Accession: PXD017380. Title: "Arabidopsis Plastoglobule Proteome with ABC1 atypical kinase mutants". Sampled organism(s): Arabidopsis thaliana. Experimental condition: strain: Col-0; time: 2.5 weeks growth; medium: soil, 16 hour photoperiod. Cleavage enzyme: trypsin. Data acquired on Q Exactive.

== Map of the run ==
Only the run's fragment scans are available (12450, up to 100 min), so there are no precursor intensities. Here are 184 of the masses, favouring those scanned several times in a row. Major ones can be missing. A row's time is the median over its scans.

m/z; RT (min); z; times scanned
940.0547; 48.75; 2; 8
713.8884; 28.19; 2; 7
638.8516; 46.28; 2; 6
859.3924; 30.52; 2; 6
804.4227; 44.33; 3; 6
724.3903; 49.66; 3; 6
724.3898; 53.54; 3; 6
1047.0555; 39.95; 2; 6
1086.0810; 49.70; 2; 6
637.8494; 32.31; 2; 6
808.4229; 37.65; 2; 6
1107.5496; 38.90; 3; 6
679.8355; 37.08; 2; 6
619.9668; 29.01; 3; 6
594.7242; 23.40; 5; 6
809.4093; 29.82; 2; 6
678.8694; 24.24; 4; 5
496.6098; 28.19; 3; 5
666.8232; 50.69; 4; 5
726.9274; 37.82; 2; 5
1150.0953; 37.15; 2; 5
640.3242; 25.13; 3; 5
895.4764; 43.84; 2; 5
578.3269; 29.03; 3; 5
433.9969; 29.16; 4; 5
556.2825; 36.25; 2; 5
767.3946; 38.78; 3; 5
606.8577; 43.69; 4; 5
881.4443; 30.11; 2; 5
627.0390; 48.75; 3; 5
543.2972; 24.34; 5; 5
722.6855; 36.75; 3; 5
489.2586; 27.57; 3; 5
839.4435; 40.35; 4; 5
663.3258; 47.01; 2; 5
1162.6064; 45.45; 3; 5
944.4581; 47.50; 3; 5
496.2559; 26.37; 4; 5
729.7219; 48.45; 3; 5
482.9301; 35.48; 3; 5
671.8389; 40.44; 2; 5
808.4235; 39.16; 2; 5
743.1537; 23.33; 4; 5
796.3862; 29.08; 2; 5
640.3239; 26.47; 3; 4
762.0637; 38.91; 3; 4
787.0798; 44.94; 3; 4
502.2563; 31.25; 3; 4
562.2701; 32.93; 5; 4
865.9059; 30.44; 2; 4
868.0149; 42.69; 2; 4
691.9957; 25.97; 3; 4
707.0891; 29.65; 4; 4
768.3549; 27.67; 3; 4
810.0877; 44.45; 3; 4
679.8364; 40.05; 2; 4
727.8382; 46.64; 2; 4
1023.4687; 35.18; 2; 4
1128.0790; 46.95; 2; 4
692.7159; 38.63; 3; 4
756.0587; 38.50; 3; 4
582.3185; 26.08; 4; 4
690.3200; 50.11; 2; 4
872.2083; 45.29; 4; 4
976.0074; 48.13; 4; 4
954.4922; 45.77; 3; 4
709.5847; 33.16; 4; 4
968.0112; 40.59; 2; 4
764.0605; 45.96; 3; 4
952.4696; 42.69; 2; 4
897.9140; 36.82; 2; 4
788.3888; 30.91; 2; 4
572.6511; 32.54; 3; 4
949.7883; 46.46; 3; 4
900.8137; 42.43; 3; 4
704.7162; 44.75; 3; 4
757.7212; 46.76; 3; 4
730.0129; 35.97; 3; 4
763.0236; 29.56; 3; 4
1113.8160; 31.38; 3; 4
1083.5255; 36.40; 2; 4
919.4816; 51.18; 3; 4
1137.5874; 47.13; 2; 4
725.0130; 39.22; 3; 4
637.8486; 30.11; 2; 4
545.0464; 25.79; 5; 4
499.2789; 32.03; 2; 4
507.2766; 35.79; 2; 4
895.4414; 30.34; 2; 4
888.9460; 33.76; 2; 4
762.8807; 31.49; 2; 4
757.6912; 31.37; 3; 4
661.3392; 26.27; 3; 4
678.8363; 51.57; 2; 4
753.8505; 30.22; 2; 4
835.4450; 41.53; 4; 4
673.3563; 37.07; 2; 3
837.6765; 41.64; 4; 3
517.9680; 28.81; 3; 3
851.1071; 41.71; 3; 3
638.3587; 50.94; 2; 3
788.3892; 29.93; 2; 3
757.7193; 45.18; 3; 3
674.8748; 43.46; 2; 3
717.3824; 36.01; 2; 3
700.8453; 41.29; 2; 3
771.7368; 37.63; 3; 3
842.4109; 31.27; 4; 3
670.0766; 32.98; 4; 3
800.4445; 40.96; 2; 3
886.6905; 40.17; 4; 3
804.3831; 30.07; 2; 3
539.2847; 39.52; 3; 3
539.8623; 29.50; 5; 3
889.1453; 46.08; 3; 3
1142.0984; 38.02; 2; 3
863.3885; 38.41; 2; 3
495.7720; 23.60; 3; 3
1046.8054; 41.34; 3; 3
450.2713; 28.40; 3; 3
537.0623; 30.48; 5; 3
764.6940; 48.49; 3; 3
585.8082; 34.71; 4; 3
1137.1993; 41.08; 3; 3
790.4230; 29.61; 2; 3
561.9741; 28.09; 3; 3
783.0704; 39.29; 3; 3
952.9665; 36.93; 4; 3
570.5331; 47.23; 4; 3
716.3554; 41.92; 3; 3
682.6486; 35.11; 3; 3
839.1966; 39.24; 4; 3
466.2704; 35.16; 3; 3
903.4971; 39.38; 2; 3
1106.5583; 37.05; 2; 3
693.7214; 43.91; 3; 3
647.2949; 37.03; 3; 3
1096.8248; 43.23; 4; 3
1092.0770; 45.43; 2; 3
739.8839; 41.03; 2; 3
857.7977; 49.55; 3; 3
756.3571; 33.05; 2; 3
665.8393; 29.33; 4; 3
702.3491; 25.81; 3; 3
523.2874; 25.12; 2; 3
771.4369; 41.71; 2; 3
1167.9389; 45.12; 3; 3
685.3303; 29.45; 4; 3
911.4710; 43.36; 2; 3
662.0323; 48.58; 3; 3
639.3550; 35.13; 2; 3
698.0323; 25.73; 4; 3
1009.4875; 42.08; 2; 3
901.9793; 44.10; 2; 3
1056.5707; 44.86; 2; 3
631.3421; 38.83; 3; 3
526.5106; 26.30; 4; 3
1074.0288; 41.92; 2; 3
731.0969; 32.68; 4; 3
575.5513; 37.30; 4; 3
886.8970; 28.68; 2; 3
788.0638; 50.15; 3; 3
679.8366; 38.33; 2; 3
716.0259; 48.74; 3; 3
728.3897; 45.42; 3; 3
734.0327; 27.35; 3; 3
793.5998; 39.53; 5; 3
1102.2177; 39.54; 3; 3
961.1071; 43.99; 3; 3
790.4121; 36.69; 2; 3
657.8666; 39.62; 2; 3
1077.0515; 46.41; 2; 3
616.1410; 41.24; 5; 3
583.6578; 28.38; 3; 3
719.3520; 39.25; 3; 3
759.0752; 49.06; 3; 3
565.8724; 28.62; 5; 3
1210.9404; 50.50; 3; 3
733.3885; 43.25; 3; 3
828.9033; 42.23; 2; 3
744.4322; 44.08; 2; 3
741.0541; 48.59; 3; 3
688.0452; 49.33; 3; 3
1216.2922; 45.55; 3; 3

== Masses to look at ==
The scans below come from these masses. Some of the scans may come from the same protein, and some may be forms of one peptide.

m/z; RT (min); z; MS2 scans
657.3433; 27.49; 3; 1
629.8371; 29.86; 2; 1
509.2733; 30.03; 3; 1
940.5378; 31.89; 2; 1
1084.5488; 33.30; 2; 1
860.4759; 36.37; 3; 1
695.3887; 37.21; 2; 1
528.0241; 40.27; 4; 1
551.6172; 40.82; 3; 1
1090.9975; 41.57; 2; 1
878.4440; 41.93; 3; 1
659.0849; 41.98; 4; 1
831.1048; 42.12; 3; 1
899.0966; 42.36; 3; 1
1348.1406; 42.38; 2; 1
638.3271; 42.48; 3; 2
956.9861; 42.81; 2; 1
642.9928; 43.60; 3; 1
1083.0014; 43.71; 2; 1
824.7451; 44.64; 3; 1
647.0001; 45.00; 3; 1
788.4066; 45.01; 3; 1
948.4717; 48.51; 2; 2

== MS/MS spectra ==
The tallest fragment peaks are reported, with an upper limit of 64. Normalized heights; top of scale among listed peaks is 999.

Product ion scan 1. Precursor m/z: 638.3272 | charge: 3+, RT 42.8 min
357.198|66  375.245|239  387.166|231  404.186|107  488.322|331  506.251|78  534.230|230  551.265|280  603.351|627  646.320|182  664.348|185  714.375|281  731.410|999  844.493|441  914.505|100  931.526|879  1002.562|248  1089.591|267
Labelled peaks:
b3-17	387.166
y4	488.322
b4	551.265
y5	603.351
b5	664.348
y6-17	714.375
y6	731.410
y7	844.493
y8-17	914.505
y8	931.526
y9	1002.562
y10	1089.591
Match: QQFFLC(+57.02)SASLQDIISR (secure, 99%)

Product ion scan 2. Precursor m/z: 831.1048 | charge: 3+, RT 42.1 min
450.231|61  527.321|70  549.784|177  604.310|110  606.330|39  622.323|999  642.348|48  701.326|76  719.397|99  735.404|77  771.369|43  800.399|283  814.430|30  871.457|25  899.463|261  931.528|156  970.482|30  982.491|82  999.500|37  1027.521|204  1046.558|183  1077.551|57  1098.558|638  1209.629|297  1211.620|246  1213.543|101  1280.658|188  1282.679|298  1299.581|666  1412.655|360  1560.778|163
Labelled peaks:
b8^2	450.231
b10^2	549.784
y6-18	604.310
b11^2	606.330
y6	622.323
b6	701.326
y7	735.404
b7	800.399
b8	899.463
y9	931.528
b9	1027.521
y10	1046.558
b10	1098.558
y11	1209.629
y12	1280.658
b12	1282.679
b14	1560.778
Match: KWVDGDVVQALAYDVPIPGYGTK (secure, 99%)

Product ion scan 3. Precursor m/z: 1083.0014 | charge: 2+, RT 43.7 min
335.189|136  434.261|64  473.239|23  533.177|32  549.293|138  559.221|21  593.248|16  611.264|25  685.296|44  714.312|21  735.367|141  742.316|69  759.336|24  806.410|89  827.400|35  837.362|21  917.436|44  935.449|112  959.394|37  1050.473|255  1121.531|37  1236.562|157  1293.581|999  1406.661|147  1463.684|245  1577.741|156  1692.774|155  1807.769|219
Labelled peaks:
y3	335.189
y4	434.261
b4	473.239
y5	549.293
b6-17	685.296
y6	735.367
b7-17	742.316
b7	759.336
y7	806.410
y8-18	917.436
y8	935.449
y9	1050.473
y10	1236.562
y11	1293.581
y12	1406.661
y13	1463.684
y14	1577.741
y15	1692.774
y16	1807.769
Match: LLMDDNGLGWDEAWDVTSK (secure, 99%)

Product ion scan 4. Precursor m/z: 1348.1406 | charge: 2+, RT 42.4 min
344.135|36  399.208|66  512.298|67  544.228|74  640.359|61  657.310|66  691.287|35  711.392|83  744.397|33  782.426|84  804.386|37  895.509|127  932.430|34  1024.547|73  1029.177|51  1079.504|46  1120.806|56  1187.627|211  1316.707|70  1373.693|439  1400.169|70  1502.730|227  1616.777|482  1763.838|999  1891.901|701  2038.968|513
Labelled peaks:
y3	399.208
y4	512.298
b5	544.228
y5	640.359
b6	657.310
y6	711.392
y7	782.426
b7	804.386
y8	895.509
b8	932.430
y9	1024.547
b9	1079.504
y10	1187.627
y12	1373.693
y13	1502.730
y14	1616.777
y15	1763.838
y16	1891.901
y17	2038.968
Match: AEDLDLFQFNEGEYELAAQLHSR (secure, 99%)

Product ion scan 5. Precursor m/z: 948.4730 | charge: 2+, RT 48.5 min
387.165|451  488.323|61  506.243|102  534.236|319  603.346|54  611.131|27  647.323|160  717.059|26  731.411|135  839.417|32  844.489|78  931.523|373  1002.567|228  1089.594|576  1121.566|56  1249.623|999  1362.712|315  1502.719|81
Against scan 1, this peptide measures about 17.03 Da lighter. Shared peaks include that scan's y4, y5, y6, y7, y8, y9 and y10. Shifted by that mass: scan 1's b4 to 534.236, b5 to 647.323.
Labelled peaks:
b3	387.165
y4	488.323
a4	506.243
b4	534.236
y5	603.346
b5	647.323
y6	731.411
y7	844.489
y8	931.523
y9	1002.567
y10	1089.594
y11	1249.623
y12	1362.712
Match: (-17.03)-QQFFLC(+57.02)SASLQDIISR (secure, 99%)

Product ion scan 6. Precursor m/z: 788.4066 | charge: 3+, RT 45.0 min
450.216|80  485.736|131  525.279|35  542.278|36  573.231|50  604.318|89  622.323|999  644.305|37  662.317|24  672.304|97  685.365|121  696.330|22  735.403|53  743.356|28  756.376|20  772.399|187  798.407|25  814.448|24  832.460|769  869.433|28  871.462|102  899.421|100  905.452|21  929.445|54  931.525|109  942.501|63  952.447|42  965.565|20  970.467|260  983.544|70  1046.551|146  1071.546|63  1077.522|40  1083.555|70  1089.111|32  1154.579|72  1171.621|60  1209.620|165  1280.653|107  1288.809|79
Against scan 2, the neutral mass is about 128.09 Da lighter. The peaks in common include that scan's y6, y7, y9, y10, y11 and y12. Moved by the same mass: scan 2's b6 to 573.231 (b5 here), b7 to 672.304 (b6 here), b9 to 899.421 (b8 here), b10 to 970.467 (b9 here), b12 to 1154.579 (b11 here).
Labelled peaks:
b5	573.231
y6-18	604.318
y6	622.323
a6	644.305
b6	672.304
y7	735.403
y8-18	814.448
y8	832.460
b8	899.421
y9	931.525
b9-18	952.447
b9	970.467
y10	1046.551
b10	1083.555
b11	1154.579
y11	1209.620
y12	1280.653
Match: WVDGDVVQALAYDVPIPGYGTK (secure, 99%)
Probably co-isolated: VDLYENGTIAIVEAVSPELGNR/3 at m/z 787.08, with y6 685.365, y7 772.399, y8 871.462, y9 942.501, y10 1071.546

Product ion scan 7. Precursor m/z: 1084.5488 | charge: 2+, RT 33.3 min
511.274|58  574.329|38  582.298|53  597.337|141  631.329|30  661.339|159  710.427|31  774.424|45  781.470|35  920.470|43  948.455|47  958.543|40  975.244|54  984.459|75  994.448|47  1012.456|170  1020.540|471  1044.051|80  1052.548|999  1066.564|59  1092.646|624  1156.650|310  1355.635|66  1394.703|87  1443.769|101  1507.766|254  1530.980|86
Labelled peaks:
y5-64	597.337
y5	661.339
y6-64	710.427
y6	774.424
b9-64	948.455
y8	958.543
a9	984.459
b9-18	994.448
b9	1012.456
precursor-64^2	1052.548
y10-64	1092.646
y10	1156.650
b14-64	1443.769
b14	1507.766
Match: VAVQM(+15.99)NDTHPTLAIPELM(+15.99)R (uncertain, 60%); else something unlisted (uncertain, 40%)

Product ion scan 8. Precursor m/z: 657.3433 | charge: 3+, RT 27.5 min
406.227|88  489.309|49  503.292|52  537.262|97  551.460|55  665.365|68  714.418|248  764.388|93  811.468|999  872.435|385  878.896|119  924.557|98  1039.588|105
Labelled peaks:
y4	489.309
internal PPQVDK	665.365
y6	714.418
y14^2	764.388
y7	811.468
y16^2	872.435
y8	924.557
y9	1039.588
Match: ILSESSQDADLPPQVDKK (probable, 90%)

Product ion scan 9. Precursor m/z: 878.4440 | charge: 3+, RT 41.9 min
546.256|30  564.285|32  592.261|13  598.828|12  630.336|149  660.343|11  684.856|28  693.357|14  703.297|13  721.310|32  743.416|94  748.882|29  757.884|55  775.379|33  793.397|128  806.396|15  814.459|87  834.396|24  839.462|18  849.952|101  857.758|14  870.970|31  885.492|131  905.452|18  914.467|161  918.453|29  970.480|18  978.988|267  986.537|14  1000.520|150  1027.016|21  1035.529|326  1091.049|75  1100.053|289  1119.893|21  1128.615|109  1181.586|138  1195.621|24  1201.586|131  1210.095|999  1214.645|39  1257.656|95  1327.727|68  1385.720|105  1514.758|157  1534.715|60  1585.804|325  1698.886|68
Labelled peaks:
b5-18	546.256
y7	630.336
y14-17^2	684.856
y14^2	693.357
y8	743.416
y15-18^2	748.882
y15^2	757.884
y16^2	793.397
b7	806.396
y9	814.459
y17^2	849.952
y10	885.492
y18-18^2	905.452
y18^2	914.467
y19-17^2	970.480
y19^2	978.988
y11	1000.520
y20-17^2	1027.016
y20^2	1035.529
y21-18^2	1091.049
y21^2	1100.053
y12	1128.615
y22^2	1181.586
b23^2	1201.586
y23^2	1210.095
y13	1257.656
y14	1385.720
y15	1514.758
y16	1585.804
y17	1698.886
Match: TLGYELEEIAEQEKDAALGNGGLGR (secure, 99%)

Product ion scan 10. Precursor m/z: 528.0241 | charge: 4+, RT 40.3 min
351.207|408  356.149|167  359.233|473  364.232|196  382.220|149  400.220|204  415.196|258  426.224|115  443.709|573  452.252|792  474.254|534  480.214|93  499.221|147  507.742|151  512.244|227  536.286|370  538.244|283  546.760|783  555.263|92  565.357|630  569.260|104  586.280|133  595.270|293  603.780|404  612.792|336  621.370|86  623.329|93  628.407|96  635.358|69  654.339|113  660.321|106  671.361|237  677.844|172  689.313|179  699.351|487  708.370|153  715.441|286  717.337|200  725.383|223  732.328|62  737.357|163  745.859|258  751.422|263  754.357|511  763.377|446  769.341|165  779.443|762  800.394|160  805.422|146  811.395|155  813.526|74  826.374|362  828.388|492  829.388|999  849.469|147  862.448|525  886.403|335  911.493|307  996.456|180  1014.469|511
Labelled peaks:
y3	359.233
b4	400.220
y7^2	415.196
y8^2	443.709
y4-18	480.214
y9-17^2	499.221
y9^2	507.742
y10-18^2	555.263
y5	569.260
y11-17^2	612.792
y12^2	677.844
y6	732.328
y14-18^2	754.357
y14^2	763.377
y15-17^2	811.395
y7	829.388
y8	886.403
y9-18	996.456
y9	1014.469
Match: ALTNAIGNLNLQGPYADALR plus an aluminium ion in place of three protons (+23.958 Da), site not determined (uncertain, 40%); else something unlisted (uncertain, 60%)

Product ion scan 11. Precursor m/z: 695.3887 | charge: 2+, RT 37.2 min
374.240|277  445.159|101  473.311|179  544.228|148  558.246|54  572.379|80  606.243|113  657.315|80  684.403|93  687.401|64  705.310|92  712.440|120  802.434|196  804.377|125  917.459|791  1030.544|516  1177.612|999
Labelled peaks:
y3	374.240
internal DDDV	445.159
b4	473.311
y5	572.379
y6	687.401
y7	802.434
b8	917.459
y9	1030.544
y10	1177.612
Match: IVFLDDDVVVQK (secure, 99%)

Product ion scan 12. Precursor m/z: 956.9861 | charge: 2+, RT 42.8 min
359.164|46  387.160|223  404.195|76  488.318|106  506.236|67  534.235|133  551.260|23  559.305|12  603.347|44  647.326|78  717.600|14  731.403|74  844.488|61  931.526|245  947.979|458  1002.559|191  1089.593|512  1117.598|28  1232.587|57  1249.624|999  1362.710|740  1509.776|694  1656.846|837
Same neutral mass as scan 1, at another charge and at about the same time. The peaks in common include that scan's b4, y4, y5, y6, y7, y8, y9 and y10.
Labelled peaks:
b3	404.195
y4	488.318
b4-17	534.235
b4	551.260
y5	603.347
b5-17	647.326
y6	731.403
y7	844.488
y8	931.526
precursor-18^2	947.979
y9	1002.559
y10	1089.593
y11-17	1232.587
y11	1249.624
y12	1362.710
y13	1509.776
y14	1656.846
Match: QQFFLC(+57.02)SASLQDIISR (secure, 99%)

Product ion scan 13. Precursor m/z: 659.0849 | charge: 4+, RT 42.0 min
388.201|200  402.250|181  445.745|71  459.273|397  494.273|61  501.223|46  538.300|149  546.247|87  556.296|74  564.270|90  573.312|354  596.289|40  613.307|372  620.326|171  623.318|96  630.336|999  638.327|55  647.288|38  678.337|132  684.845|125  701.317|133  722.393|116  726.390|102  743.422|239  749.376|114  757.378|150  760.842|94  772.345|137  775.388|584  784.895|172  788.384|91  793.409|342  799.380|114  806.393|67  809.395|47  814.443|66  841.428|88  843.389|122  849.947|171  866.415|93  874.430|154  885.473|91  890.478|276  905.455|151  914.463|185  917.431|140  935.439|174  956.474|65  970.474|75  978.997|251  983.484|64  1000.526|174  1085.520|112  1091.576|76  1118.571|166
Same neutral mass as scan 9, in a different charge state and at about the same time. The peaks in common include scan 9's y8, y9, y10, y11, y16^2, y17^2, y18^2 and y19^2.
Labelled peaks:
y4	402.250
y5	459.273
internal ELEE	501.223
b5-18	546.247
y12-17^2	556.296
b5	564.270
y6	573.312
y7-17	613.307
y13-18^2	620.326
y7	630.336
y14-17^2	684.845
y8-17	726.390
y8	743.422
y15-17^2	749.376
y16-17^2	784.895
b7-18	788.384
y16^2	793.409
b7	806.393
y9	814.443
y17-17^2	841.428
y17^2	849.947
b15-17^2	866.415
y10	885.473
y18-18^2	905.455
y18^2	914.463
b8-18	917.431
b8	935.439
y19-17^2	970.474
y19^2	978.997
y11-17	983.484
y11	1000.526
Match: TLGYELEEIAEQEKDAALGNGGLGR (secure, 99%)

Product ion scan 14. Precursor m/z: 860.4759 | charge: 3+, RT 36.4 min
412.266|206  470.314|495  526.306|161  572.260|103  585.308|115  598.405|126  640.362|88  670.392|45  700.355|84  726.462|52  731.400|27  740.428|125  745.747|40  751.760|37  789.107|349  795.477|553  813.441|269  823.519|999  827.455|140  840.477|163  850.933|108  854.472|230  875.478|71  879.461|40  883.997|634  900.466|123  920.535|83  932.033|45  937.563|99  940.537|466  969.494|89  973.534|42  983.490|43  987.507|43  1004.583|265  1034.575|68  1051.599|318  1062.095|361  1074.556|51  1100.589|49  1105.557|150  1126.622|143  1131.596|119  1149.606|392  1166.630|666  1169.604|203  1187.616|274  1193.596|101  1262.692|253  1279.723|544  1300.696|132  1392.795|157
Labelled peaks:
y7^2	412.266
y4	470.314
y9^2	526.306
b5	572.260
b11-18^2	585.308
y5	598.405
y11^2	640.362
b6	700.355
y6	726.462
y13^2	740.428
y21^3	789.107
b7	813.441
y7	823.519
y22^3	827.455
y15^2	840.477
precursor-18^3	854.472
y16-17^2	875.478
y16^2	883.997
b8	900.466
y8-17	920.535
y17-17^2	932.033
y8	937.563
y17^2	940.537
b9-18	969.494
b9	987.507
y18^2	1004.583
y9-17	1034.575
y9	1051.599
y19^2	1062.095
b10	1100.589
y20^2	1126.622
y10-17	1149.606
y10	1166.630
b11-18	1169.604
b11	1187.616
y11-17	1262.692
y11	1279.723
b12	1300.696
y12	1392.795
Match: VDLEDKISSLSILDNNPQKPVVR (secure, 99%)

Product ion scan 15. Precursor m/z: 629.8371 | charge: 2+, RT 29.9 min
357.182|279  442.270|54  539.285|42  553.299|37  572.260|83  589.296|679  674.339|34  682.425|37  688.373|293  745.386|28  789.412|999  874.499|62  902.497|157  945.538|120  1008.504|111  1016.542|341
Labelled peaks:
b3	357.182
b5-18	553.299
y5	589.296
y7	789.412
y8	902.497
y9	1016.542
Match: LENITVPTDTR (secure, 99%)

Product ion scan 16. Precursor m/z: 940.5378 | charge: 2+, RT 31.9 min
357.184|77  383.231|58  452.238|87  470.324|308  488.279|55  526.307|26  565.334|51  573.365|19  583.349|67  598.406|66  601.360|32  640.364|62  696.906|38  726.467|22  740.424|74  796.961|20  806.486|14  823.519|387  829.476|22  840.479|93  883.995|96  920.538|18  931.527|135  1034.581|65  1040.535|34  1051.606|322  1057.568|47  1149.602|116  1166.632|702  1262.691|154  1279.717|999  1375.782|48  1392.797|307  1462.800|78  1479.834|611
Relative to scan 14, this peptide measures about 699.34 Da lighter. The peaks in common include scan 14's y9^2, y10, y11, y11^2, y12, y13^2, y15^2 and y16^2. Shifted by that mass: that scan's b11 to 488.279 (b5 here), b12 to 601.360 (b6 here).
Labelled peaks:
b4-18	383.231
b5	488.279
y9^2	526.307
a6	573.365
b6-18	583.349
y5	598.406
b6	601.360
y11^2	640.364
y12^2	696.906
y6	726.467
y13^2	740.424
y14^2	796.961
y7-17	806.486
y7	823.519
b8	829.476
y15^2	840.479
y16^2	883.995
y8-17	920.538
precursor-18^2	931.527
y9-17	1034.581
b10-17	1040.535
y9	1051.606
y10-17	1149.602
y10	1166.632
y11-17	1262.691
y11	1279.717
y12-17	1375.782
y12	1392.797
y13-17	1462.800
y13	1479.834
Match: ISSLSILDNNPQKPVVR (secure, 99%)

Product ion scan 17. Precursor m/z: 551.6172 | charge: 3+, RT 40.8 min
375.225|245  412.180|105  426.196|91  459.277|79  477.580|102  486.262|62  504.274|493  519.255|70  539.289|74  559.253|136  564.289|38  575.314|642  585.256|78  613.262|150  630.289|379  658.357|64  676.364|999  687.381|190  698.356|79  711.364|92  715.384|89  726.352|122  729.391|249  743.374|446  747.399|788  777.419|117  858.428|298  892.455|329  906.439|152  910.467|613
Labelled peaks:
internal GPEQ	412.180
internal PEQA	426.196
y4-18	486.262
y4	504.274
y10-17^2	539.289
b5	559.253
y5	575.314
b6-17	613.262
b6	630.289
y6-18	658.357
y6	676.364
b7-17	726.352
y7-18	729.391
b7	743.374
y7	747.399
y8-18	892.455
b8	906.439
y8	910.467
Match: FGPEQALYATAESLR (secure, 99%)

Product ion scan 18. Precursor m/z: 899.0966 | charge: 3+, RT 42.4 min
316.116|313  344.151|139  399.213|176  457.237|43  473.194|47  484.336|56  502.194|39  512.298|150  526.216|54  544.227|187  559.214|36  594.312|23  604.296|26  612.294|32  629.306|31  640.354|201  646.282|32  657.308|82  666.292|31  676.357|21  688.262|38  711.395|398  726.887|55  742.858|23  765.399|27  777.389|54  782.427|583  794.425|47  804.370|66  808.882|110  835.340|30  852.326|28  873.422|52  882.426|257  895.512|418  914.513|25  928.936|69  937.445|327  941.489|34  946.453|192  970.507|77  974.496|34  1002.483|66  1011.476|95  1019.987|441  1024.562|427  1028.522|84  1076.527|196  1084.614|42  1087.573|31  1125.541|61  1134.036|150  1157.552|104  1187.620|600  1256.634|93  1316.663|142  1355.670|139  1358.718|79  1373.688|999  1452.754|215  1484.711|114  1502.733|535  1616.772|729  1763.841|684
The same neutral mass as scan 4, in a different charge state and at about the same time. The peaks in common include scan 4's y7, y8, y9, y10, y12, y13, y14 and y15.
Labelled peaks:
b3	316.116
y3	399.213
y4	512.298
b5-18	526.216
b5	544.227
y10^2	594.312
y5	640.354
b6	657.308
y6	711.395
y13-18^2	742.858
y7-17	765.399
y7	782.427
b7	804.370
y14^2	808.882
y15-18^2	873.422
y15^2	882.426
y8	895.512
y16-18^2	937.445
y16^2	946.453
y17-17^2	1011.476
y17^2	1019.987
y9	1024.562
y18^2	1076.527
y19-17^2	1125.541
y19^2	1134.036
y10	1187.620
y11	1316.663
y12-18	1355.670
y12	1373.688
y13-18	1484.711
y13	1502.733
y14	1616.772
y15	1763.841
Match: AEDLDLFQFNEGEYELAAQLHSR (secure, 99%)

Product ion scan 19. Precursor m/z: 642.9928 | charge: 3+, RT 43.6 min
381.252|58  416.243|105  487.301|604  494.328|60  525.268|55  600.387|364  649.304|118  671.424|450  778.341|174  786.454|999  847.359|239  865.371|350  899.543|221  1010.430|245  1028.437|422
Labelled peaks:
y4	487.301
y5	600.387
b6	649.304
y6	671.424
b7	778.341
y7	786.454
b8-18	847.359
b8	865.371
y8	899.543
b9-18	1010.430
b9	1028.437
Match: GPHEDLESYLDAIAQLR (secure, 99%)

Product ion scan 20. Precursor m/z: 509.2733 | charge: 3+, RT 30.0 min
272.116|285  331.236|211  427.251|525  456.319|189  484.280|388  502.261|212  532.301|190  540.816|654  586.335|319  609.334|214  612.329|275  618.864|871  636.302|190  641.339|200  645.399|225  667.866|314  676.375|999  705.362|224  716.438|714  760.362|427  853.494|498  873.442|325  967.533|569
Labelled peaks:
y3	331.236
y8^2	427.251
y10-17^2	532.301
y10^2	540.816
y12^2	618.864
y6	645.399
y13-17^2	667.866
y13^2	676.375
y7	716.438
y8	853.494
y9	967.533
Match: SSDGVLNHANSLLAK (secure, 99%)

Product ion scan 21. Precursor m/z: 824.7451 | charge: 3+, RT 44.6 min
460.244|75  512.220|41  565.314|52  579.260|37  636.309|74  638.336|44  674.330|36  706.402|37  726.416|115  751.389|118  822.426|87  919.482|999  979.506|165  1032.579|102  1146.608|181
Labelled peaks:
y8^2	460.244
y5	565.314
b5	579.260
b6-18	674.330
y6	751.389
y7	822.426
y8	919.482
y10	1146.608
Match: LASC(+57.02)FLDSM(+15.99)ATLNLPAWGYGLR (probable, 90%)

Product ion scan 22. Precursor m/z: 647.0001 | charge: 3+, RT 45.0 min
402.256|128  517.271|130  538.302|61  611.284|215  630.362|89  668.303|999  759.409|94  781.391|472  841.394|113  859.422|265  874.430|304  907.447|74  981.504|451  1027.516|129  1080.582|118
Labelled peaks:
y5	611.284
y6	668.303
y7	781.391
b8	859.422
y9	981.504
b10-18	1027.516
y10	1080.582
Match: SQTITDNVVSILGSFDSR (probable, 90%)

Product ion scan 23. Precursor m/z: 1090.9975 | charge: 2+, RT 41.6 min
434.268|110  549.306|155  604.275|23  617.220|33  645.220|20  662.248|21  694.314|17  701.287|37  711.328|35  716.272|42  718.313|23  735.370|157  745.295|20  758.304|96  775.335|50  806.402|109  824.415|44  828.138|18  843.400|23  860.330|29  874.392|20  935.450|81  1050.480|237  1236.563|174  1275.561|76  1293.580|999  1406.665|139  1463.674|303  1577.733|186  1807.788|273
Against scan 3, this peptide measures about 15.99 Da heavier. The peaks in common include that scan's y8, y9, y10, y11, y12, y13, y14 and y16. Moved by the same mass: that scan's b7 to 775.335.
Labelled peaks:
y4	434.268
b5	604.275
b6-17	701.287
b6	718.313
y6	735.370
b7-17	758.304
b7	775.335
y7	806.402
b8-64	824.415
y8	935.450
y9	1050.480
y10	1236.563
y11-18	1275.561
y11	1293.580
y12	1406.665
y13	1463.674
y14	1577.733
y16	1807.788
Match: LLM(+15.99)DDNGLGWDEAWDVTSK (secure, 99%)

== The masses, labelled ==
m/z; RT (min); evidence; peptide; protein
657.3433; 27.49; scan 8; ILSESSQDADLPPQVDKK; GAUT7
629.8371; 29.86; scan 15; LENITVPTDTR; At5g43745
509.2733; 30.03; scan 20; SSDGVLNHANSLLAK; EXO70A1
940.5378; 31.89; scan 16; ISSLSILDNNPQKPVVR; PHS2
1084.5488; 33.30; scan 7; VAVQM(+15.99)NDTHPTLAIPELM(+15.99)R (uncertain); PHS2, if the peptide is right
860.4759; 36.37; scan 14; VDLEDKISSLSILDNNPQKPVVR; PHS2
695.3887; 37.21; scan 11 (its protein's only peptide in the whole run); IVFLDDDVVVQK; GAUT11 (rests on one peptide)
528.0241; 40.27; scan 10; ALTNAIGNLNLQGPYADALR + an aluminium ion in place of three protons (+23.958 Da) (site open) (only a guess); PHS2, if the peptide is right
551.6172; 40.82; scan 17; FGPEQALYATAESLR; PHS2
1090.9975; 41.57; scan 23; LLM(+15.99)DDNGLGWDEAWDVTSK; PHS2
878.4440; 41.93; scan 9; TLGYELEEIAEQEKDAALGNGGLGR; PHS2
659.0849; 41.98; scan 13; TLGYELEEIAEQEKDAALGNGGLGR; PHS2
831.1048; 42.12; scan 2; KWVDGDVVQALAYDVPIPGYGTK; PHS2
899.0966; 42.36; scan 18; AEDLDLFQFNEGEYELAAQLHSR; PHS2
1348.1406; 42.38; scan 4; AEDLDLFQFNEGEYELAAQLHSR; PHS2
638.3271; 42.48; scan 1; QQFFLC(+57.02)SASLQDIISR; PHS2
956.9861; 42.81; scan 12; QQFFLC(+57.02)SASLQDIISR; PHS2
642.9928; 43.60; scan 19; GPHEDLESYLDAIAQLR; EXO70A1
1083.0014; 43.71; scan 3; LLMDDNGLGWDEAWDVTSK; PHS2
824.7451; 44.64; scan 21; LASC(+57.02)FLDSM(+15.99)ATLNLPAWGYGLR; PHS2
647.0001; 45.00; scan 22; SQTITDNVVSILGSFDSR; EXO70A1
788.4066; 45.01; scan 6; WVDGDVVQALAYDVPIPGYGTK; PHS2
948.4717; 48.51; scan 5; (-17.03)-QQFFLC(+57.02)SASLQDIISR; PHS2

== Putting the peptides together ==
- Scans 1, 2, 3, 4, 5, 6, 9, 12, 13, 14, 16, 17, 18, 21 and 23: 10 peptides of Alpha-glucan phosphorylase 2, cytosolic (PHS2, Q9SD76). These scans cover residues 49-63, 117-163, 218-240, 254-276, 300-315, 354-372 and 421-443 of its 841 residues. Scans 7 and 10 may belong here too.
- Scans 19, 20 and 22: 3 peptides of Exocyst complex component EXO70A1 (EXO70A1, Q9LZD3). These scans cover residues 24-41, 93-109 and 123-137 of its 638 residues.